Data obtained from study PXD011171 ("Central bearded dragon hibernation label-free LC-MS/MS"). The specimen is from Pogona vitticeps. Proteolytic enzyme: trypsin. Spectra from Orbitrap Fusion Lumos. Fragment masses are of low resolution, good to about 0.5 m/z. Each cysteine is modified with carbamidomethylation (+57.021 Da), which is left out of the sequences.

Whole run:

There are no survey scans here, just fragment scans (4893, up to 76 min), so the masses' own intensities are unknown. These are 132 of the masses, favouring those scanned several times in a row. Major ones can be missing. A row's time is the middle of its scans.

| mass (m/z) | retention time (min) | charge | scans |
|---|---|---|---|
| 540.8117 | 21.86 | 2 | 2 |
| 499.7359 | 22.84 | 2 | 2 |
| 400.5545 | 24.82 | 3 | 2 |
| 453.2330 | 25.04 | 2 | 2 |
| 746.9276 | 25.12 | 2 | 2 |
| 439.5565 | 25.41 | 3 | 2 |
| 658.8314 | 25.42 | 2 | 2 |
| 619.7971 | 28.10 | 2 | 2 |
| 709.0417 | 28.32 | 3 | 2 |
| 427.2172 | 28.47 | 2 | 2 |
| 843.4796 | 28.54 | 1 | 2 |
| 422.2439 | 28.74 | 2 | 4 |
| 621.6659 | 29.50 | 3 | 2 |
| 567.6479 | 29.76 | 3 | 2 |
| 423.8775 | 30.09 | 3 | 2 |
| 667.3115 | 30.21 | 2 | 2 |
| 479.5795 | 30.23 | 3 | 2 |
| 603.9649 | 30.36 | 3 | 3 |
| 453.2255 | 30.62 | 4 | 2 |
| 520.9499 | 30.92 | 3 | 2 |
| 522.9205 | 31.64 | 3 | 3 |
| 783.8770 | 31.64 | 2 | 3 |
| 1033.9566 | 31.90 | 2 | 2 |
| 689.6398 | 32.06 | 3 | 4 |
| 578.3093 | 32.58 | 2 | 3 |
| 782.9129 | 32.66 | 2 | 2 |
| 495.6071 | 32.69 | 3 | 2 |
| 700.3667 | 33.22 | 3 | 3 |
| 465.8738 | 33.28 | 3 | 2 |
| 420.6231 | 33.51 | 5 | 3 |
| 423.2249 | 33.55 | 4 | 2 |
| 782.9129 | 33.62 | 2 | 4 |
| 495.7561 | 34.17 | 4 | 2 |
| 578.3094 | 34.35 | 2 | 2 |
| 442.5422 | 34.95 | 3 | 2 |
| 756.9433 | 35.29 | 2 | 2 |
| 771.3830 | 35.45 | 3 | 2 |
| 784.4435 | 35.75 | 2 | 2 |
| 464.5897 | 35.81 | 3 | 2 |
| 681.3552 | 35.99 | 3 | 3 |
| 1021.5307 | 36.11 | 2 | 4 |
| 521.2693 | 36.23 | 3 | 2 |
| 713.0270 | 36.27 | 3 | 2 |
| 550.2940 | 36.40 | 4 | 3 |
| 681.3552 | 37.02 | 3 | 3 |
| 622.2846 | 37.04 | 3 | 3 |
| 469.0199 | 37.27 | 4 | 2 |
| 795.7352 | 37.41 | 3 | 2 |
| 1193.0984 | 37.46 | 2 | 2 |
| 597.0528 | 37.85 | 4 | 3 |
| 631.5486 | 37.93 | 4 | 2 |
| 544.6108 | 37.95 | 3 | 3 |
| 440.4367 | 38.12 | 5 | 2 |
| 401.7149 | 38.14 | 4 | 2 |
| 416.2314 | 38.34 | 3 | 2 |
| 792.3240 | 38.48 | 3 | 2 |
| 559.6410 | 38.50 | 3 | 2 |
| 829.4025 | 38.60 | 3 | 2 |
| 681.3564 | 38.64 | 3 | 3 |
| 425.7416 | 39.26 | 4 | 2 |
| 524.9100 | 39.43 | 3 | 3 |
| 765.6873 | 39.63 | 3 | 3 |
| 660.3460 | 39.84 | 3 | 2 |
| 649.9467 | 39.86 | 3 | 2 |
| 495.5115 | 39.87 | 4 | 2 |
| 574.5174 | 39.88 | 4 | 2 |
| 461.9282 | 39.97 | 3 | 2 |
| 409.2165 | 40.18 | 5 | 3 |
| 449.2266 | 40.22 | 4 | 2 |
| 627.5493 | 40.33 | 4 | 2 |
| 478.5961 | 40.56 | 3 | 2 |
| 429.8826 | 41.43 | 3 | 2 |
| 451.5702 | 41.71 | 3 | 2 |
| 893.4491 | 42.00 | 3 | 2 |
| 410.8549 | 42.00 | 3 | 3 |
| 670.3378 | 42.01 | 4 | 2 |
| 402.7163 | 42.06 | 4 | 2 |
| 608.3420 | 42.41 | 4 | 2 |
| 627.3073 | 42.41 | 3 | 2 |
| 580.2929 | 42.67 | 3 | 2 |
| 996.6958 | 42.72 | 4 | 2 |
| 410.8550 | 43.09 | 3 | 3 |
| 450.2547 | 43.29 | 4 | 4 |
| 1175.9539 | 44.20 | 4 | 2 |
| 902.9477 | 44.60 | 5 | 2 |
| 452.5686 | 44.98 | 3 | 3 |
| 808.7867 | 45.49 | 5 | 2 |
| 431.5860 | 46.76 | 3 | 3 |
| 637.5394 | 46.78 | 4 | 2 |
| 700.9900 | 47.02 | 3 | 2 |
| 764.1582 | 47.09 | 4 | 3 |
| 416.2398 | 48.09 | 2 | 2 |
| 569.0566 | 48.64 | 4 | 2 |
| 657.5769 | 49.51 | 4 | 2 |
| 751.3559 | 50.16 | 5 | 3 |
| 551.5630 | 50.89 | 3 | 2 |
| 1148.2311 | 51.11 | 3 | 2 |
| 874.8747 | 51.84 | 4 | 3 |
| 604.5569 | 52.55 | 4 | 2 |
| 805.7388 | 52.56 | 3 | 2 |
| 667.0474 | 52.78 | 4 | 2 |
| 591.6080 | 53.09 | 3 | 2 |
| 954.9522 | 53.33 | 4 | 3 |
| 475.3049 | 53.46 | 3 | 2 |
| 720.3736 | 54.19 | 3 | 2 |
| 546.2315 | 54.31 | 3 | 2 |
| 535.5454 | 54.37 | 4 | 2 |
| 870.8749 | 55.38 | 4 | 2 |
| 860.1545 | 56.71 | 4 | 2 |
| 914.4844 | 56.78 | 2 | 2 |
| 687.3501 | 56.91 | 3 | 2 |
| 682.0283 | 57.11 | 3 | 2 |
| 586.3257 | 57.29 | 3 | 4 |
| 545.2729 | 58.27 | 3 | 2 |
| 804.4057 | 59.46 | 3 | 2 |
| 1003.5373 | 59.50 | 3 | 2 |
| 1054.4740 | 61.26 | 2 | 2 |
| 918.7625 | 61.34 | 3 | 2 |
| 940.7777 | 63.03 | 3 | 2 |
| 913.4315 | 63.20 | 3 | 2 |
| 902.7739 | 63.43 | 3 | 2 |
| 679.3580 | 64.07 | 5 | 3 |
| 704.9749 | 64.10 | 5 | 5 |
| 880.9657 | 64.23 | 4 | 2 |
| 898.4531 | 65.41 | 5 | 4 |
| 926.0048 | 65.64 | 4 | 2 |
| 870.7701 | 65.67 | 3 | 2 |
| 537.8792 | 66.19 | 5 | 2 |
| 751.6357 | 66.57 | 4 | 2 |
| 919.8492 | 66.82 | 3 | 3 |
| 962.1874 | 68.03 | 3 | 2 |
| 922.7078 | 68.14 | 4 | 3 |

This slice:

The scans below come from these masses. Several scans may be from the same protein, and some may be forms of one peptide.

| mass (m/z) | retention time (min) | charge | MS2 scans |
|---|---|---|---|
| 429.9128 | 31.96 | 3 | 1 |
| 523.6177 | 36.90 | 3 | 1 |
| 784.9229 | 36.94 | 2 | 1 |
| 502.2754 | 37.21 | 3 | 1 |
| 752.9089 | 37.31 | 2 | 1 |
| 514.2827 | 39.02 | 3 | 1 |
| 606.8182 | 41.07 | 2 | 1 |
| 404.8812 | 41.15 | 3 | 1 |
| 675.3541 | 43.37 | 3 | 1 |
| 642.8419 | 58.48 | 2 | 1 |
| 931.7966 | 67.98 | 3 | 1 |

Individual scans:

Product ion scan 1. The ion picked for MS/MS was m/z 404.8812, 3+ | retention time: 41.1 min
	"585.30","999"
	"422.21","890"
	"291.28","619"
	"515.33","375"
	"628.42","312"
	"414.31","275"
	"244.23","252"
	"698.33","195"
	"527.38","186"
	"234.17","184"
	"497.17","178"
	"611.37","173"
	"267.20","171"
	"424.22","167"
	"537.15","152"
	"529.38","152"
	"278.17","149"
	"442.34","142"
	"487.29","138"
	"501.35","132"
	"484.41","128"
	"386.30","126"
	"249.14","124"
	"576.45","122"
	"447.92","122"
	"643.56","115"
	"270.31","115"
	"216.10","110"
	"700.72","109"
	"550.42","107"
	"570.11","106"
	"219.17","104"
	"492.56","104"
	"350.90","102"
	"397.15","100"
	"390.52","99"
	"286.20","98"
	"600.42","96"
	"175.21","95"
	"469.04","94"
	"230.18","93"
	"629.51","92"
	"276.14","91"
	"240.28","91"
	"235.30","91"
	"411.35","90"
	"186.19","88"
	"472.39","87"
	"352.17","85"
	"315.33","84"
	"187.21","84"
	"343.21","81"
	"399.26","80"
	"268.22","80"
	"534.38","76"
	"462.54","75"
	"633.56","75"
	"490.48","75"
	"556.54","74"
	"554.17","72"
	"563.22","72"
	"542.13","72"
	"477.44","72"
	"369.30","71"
Annotated peaks: 234.17 (y_2), 291.28 (y_3), 422.21 (y_4), 585.30 (y_5), 698.33 (y_6), 492.56 (y_9++), 556.54 (y_10++), 230.18 (b_2), 515.33 (b_5), 628.42 (b_6), 490.48 (b_9++), 629.51 (b_6 isotope)
Peptide: TKEGVLYMGSK [very high]
Protein: Alpha-synuclein (SNCA, A0A6J0U1H5)

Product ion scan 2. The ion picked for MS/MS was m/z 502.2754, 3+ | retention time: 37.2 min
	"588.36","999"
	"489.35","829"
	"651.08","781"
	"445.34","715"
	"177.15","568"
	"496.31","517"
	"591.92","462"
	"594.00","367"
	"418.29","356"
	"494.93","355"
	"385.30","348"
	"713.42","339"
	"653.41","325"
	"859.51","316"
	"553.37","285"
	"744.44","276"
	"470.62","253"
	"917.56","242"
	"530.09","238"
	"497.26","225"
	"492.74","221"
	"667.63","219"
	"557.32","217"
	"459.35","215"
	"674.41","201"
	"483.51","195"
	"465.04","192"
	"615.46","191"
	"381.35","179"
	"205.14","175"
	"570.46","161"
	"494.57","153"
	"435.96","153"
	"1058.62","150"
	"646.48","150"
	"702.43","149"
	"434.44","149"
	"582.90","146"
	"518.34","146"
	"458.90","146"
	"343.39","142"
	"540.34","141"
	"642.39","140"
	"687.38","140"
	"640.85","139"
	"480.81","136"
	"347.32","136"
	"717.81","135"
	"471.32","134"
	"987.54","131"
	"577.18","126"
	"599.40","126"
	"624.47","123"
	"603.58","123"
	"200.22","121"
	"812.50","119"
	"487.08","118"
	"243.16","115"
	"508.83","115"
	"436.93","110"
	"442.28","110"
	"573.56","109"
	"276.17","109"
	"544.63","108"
Annotated peaks: 276.17 (y_2), 347.32 (y_3), 418.29 (y_4), 489.35 (y_5), 588.36 (y_6), 687.38 (y_7), 744.44 (y_8), 859.51 (y_9), 987.54 (y_10), 494.57 (y_10++), 1058.62 (y_11), 530.09 (y_11++), 594.00 (y_12++), 651.08 (y_13++), 205.14 (b_2), 518.34 (b_5), 646.48 (b_6), 381.35 (b_7++), 917.56 (b_9), 459.35 (b_9++), 508.83 (b_10++), 544.63 (b_11++), 615.46 (b_13++), 471.32 (y_5-H2O), 177.15 (a_2), 496.31 (precursor-H2O+++)
Peptide: GFNKAKDGVVAAAEK [very high]
Protein: Alpha-synuclein (SNCA, A0A6J0U1H5)

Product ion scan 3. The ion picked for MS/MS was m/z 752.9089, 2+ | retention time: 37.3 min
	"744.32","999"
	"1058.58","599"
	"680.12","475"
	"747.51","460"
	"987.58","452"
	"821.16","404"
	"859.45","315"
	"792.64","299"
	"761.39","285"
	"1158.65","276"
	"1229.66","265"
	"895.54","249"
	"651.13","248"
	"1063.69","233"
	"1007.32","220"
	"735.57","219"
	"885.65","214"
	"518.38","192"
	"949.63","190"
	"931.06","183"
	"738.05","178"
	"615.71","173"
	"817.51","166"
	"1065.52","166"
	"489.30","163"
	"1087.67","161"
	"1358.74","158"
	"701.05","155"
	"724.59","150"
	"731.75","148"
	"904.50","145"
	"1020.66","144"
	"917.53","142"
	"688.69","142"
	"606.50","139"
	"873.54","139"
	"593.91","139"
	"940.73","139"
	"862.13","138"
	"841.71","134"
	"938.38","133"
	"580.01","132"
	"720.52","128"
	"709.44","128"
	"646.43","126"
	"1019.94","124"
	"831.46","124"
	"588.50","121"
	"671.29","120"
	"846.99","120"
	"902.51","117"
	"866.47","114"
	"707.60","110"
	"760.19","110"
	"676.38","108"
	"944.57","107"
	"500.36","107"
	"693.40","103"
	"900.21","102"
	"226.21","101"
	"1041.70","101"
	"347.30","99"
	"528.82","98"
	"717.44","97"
The same neutral mass as scan 2, in a different charge state and at about the same time. The peaks in common include scan 2's b_9, y_3, y_5, y_9, y_10, y_11, y_12++ and y_13++.
Annotated peaks: 347.30 (y_3), 489.30 (y_5), 859.45 (y_9), 987.58 (y_10), 1058.58 (y_11), 593.91 (y_12++), 651.13 (y_13++), 724.59 (y_14++), 518.38 (b_5), 646.43 (b_6), 761.39 (b_7), 917.53 (b_9), 1087.67 (b_11), 1158.65 (b_12), 580.01 (b_12++), 1229.66 (b_13), 1358.74 (b_14), 680.12 (b_14++)
Peptide: GFNKAKDGVVAAAEK [very high]
Protein: Alpha-synuclein (SNCA, A0A6J0U1H5)

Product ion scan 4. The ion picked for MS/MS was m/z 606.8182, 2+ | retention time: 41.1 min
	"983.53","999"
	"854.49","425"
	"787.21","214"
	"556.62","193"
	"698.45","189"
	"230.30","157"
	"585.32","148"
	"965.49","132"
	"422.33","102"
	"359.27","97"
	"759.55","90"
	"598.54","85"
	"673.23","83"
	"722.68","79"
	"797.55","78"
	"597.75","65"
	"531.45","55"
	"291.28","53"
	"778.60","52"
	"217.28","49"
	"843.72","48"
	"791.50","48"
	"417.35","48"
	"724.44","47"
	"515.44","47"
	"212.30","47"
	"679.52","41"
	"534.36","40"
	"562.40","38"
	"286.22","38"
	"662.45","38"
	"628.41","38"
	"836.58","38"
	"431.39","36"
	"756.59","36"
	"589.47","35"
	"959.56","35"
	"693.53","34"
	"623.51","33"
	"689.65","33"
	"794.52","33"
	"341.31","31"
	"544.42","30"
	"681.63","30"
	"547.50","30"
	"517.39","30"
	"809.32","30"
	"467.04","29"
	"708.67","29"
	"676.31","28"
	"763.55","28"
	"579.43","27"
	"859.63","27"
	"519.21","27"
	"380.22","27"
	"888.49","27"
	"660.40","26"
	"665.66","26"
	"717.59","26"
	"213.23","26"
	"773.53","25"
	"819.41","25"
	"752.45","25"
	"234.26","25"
The same neutral mass as scan 1, in a different charge state and at about the same time. The peaks in common include scan 1's b_5, b_6, y_2, y_3, y_4, y_5, y_6 and y_10++.
Annotated peaks: 234.26 (y_2), 291.28 (y_3), 422.33 (y_4), 585.32 (y_5), 698.45 (y_6), 797.55 (y_7), 854.49 (y_8), 983.53 (y_9), 556.62 (y_10++), 230.30 (b_2), 359.27 (b_3), 515.44 (b_5), 628.41 (b_6), 791.50 (b_7), 217.28 (y_2-NH3), 836.58 (y_8-H2O), 965.49 (y_9-H2O), 212.30 (b_2-H2O), 341.31 (b_3-H2O), 773.53 (b_7-H2O), 763.55 (a_7)
Peptide: TKEGVLYMGSK [very high]
Protein: Alpha-synuclein (SNCA, A0A6J0U1H5)

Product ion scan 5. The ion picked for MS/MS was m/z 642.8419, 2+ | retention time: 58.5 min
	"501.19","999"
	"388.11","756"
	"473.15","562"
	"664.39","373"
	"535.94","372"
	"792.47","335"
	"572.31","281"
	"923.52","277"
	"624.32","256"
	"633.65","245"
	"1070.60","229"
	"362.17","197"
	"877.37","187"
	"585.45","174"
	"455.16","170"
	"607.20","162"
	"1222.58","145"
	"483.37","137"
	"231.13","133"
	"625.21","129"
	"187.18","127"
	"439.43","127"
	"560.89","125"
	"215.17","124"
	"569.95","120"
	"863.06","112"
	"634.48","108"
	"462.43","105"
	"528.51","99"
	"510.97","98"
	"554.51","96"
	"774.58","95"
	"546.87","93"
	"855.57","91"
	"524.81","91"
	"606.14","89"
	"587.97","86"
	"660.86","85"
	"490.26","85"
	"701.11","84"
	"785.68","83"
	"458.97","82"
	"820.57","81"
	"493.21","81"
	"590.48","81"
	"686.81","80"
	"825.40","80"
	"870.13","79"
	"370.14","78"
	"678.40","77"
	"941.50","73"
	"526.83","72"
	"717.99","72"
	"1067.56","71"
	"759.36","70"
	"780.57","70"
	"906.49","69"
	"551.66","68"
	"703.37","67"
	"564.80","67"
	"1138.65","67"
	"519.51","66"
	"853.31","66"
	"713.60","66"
Annotated peaks: 664.39 (y_6), 792.47 (y_7), 923.52 (y_8), 462.43 (y_8++), 1070.60 (y_9), 535.94 (y_9++), 585.45 (y_10++), 215.17 (b_2), 362.17 (b_3), 493.21 (b_4), 678.40 (b_6), 825.40 (b_7), 1067.56 (b_9), 1138.65 (b_10), 569.95 (b_10++), 906.49 (y_8-NH3), 187.18 (a_2)
Peptide: DVFMKGFNKAK [very high]
Protein: Alpha-synuclein (SNCA, A0A6J0U1H5)

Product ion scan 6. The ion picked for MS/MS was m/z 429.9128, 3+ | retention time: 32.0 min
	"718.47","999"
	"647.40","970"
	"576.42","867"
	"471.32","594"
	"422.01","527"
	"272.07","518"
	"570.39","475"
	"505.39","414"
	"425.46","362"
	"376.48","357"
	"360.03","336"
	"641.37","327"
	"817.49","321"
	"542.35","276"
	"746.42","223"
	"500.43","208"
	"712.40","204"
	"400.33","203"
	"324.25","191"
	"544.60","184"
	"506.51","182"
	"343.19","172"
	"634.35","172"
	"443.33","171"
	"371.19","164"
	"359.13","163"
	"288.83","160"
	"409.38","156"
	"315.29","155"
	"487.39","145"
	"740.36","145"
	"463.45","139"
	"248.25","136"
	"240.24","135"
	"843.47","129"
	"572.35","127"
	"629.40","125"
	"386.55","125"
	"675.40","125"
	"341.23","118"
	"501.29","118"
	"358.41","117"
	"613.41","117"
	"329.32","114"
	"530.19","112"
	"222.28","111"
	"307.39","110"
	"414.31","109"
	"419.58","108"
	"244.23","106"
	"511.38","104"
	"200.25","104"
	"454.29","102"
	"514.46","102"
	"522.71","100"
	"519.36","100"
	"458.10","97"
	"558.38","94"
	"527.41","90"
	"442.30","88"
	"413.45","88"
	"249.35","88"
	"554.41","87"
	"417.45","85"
Annotated peaks: 248.25 (y_2), 376.48 (y_3), 505.39 (y_4), 576.42 (y_5), 288.83 (y_5++), 647.40 (y_6), 324.25 (y_6++), 718.47 (y_7), 360.03 (y_7++), 817.49 (y_8), 409.38 (y_8++), 200.25 (b_2), 471.32 (b_5), 570.39 (b_6), 641.37 (b_7), 712.40 (b_8), 558.38 (y_5-H2O), 454.29 (b_5-NH3), 443.33 (a_5), 315.29 (b_3 or y_6-H2O++), 487.39 (y_10++ or y_4-H2O), 506.51 (y_4 isotope)
Peptide: AKDGVVAAAEKTK [very high]
Protein: Alpha-synuclein (SNCA, A0A6J0U1H5)

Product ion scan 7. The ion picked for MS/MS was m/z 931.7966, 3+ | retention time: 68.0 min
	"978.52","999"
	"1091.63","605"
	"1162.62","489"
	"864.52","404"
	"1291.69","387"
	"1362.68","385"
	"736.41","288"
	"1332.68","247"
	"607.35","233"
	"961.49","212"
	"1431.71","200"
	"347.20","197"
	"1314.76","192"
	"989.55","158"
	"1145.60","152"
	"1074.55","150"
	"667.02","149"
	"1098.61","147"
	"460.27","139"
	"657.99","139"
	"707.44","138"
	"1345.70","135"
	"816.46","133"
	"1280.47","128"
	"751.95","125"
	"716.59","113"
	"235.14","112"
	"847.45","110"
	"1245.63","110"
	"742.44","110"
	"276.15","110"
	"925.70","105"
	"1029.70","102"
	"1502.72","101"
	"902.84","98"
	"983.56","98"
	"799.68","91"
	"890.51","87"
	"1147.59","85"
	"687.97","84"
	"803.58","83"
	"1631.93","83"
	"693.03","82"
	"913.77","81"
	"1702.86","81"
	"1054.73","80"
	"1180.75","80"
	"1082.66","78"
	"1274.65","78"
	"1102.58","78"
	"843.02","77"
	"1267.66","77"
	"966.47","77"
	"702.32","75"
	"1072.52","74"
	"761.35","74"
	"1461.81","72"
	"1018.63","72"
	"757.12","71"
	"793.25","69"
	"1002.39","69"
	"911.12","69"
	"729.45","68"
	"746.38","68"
Annotated peaks: no ion series assigned
Peptide: unidentified

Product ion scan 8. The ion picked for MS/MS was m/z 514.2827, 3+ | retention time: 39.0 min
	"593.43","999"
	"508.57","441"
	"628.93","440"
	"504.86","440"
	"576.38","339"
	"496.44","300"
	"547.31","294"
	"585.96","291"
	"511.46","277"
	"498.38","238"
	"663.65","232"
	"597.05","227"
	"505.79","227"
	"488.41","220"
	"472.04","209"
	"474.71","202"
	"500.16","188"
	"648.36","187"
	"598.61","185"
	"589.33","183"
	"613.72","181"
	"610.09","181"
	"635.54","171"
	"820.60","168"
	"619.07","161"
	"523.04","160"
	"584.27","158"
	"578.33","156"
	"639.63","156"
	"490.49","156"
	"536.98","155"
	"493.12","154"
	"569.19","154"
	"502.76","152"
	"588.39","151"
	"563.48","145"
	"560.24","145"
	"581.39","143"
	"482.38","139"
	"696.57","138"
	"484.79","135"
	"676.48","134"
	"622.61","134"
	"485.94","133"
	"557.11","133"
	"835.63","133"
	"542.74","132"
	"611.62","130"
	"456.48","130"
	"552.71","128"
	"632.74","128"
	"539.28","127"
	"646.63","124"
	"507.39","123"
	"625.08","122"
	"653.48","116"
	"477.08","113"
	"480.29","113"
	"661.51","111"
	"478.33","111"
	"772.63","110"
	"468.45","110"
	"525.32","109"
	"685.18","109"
Annotated peaks: 576.38 (y_5), 635.54 (y_12++), 685.18 (y_13++)
Peptide: DGVVHGVTTVAEKTK [very high]
Protein: Alpha-synuclein (SNCA, A0A6J0U1H5)

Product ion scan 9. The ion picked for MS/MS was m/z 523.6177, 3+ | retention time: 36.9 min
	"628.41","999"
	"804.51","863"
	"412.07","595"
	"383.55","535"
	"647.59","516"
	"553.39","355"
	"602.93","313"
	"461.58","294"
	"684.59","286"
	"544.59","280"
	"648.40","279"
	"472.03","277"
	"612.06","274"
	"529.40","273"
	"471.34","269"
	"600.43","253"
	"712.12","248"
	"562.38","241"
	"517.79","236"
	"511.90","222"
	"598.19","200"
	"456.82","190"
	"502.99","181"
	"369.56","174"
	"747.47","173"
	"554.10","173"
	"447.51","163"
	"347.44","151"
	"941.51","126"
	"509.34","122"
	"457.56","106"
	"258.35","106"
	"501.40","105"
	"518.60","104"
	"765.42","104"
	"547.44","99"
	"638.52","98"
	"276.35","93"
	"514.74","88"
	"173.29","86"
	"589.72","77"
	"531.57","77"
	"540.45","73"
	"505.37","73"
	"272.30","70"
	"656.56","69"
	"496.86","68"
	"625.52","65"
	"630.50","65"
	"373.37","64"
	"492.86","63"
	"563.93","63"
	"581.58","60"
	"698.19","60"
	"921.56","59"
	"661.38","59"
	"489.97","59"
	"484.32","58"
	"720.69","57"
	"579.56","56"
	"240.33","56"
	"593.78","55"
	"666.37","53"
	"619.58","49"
Annotated peaks: 276.35 (y_2), 547.44 (y_5), 648.40 (y_6), 747.47 (y_7), 804.51 (y_8), 941.51 (y_9), 471.34 (y_9++), 656.56 (y_13++), 258.35 (b_2), 373.37 (b_3), 529.40 (b_5), 628.41 (b_6), 765.42 (b_7), 383.55 (b_7++), 412.07 (b_8++), 921.56 (b_9), 461.58 (b_9++), 562.38 (b_11++), 612.06 (b_12++), 647.59 (b_13++), 712.12 (b_14++), 502.99 (b_10-H2O++), 553.39 (b_11-H2O++), 602.93 (b_12-H2O++), 638.52 (b_13-H2O++), 600.43 (a_6), 511.90 (b_10++ or y_10-H2O++), 517.79 (precursor-H2O+++)
Peptide: TRDGVVHGVTTVAEK [very high]
Protein: Alpha-synuclein (SNCA, A0A6J0U1H5)

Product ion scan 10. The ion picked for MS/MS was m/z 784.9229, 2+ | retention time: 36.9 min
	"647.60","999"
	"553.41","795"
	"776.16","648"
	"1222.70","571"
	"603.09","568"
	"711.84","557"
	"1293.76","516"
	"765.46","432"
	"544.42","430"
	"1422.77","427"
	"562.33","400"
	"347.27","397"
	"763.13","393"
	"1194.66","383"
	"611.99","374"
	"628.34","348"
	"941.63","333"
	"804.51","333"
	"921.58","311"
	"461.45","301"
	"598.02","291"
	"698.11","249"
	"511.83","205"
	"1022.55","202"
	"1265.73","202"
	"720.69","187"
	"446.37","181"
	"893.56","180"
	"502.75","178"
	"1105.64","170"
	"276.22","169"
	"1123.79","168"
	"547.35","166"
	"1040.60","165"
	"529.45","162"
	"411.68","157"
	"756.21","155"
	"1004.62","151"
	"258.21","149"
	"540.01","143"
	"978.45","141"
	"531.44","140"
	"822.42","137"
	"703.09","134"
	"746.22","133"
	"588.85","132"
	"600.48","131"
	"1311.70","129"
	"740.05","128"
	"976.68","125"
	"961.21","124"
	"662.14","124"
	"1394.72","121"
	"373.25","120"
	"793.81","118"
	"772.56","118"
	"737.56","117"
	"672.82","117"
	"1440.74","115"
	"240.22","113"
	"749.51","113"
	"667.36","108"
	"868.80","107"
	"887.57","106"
Same neutral mass as scan 9, at another charge and at about the same time. Recurring here: that scan's b_9++, b_11++, b_12++, b_14++, y_2, y_5, y_8 and y_9.
Annotated peaks: 276.22 (y_2), 347.27 (y_3), 446.37 (y_4), 547.35 (y_5), 804.51 (y_8), 941.63 (y_9), 1040.60 (y_10), 1311.70 (y_13), 258.21 (b_2), 373.25 (b_3), 628.34 (b_6), 765.46 (b_7), 822.42 (b_8), 921.58 (b_9), 461.45 (b_9++), 1022.55 (b_10), 562.33 (b_11++), 1222.70 (b_12), 611.99 (b_12++), 1293.76 (b_13), 1422.77 (b_14), 711.84 (b_14++), 240.22 (b_2-H2O), 1004.62 (b_10-H2O), 1105.64 (b_11-H2O), 600.48 (a_6), 893.56 (a_9), 1265.73 (a_13), 511.83 (b_10++ or y_10-H2O++), 529.45 (b_5 or y_5-H2O), 647.60 (b_13++ or y_13-H2O++), 776.16 (precursor-H2O++)
Peptide: TRDGVVHGVTTVAEK [very high]
Protein: Alpha-synuclein (SNCA, A0A6J0U1H5)

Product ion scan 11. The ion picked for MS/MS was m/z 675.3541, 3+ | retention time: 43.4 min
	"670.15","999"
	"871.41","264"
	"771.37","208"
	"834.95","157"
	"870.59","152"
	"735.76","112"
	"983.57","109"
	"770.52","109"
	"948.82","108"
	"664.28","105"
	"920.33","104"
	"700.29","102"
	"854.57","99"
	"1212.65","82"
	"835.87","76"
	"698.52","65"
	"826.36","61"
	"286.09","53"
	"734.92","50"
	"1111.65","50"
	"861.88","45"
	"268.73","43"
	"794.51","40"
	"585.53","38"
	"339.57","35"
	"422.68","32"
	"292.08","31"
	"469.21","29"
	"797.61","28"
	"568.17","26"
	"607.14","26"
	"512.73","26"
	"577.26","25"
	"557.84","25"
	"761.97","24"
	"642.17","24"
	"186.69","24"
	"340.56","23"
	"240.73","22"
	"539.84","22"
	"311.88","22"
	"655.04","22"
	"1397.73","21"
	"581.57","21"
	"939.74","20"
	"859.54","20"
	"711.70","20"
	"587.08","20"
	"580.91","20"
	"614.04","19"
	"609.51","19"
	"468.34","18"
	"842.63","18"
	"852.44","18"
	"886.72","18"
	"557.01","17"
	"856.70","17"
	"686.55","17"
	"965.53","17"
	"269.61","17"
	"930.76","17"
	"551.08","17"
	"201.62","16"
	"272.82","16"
Against scan 4, the neutral mass is about 811.42 Da heavier. The peaks in common include that scan's y_5, y_6, y_7, y_8 and y_9.
Annotated peaks: 585.53 (y_5), 698.52 (y_6), 797.61 (y_7), 854.57 (y_8), 983.57 (y_9), 1111.65 (y_10), 1212.65 (y_11), 607.14 (y_11++), 1397.73 (y_13), 734.92 (y_14++), 770.52 (y_15++), 834.95 (y_16++), 870.59 (y_17++), 920.33 (y_18++), 948.82 (y_19++), 664.28 (b_14++), 794.51 (b_9-H2O), 655.04 (b_14-H2O++)
Peptide: QGVAEAAGKTKEGVLYMGSK [very high]
Protein: Alpha-synuclein (SNCA, A0A6J0U1H5)

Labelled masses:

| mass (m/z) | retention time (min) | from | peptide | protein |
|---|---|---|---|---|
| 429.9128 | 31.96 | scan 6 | AKDGVVAAAEKTK | SNCA |
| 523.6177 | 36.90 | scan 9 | TRDGVVHGVTTVAEK | SNCA |
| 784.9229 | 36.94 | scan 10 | TRDGVVHGVTTVAEK | SNCA |
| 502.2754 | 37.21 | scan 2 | GFNKAKDGVVAAAEK | SNCA |
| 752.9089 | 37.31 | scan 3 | GFNKAKDGVVAAAEK | SNCA |
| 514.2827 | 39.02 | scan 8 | DGVVHGVTTVAEKTK | SNCA |
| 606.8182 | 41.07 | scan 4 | TKEGVLYMGSK | SNCA |
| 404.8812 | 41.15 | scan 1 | TKEGVLYMGSK | SNCA |
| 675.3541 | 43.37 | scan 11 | QGVAEAAGKTKEGVLYMGSK | SNCA |
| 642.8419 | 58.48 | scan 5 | DVFMKGFNKAK | SNCA |
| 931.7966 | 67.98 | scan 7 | unlabelled | - |

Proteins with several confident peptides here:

- Scans 1, 2, 3, 4, 5, 6, 8, 9, 10 and 11: 7 peptides of Alpha-synuclein (SNCA, A0A6J0U1H5). These scans cover residues 2-60 of its 140 residues.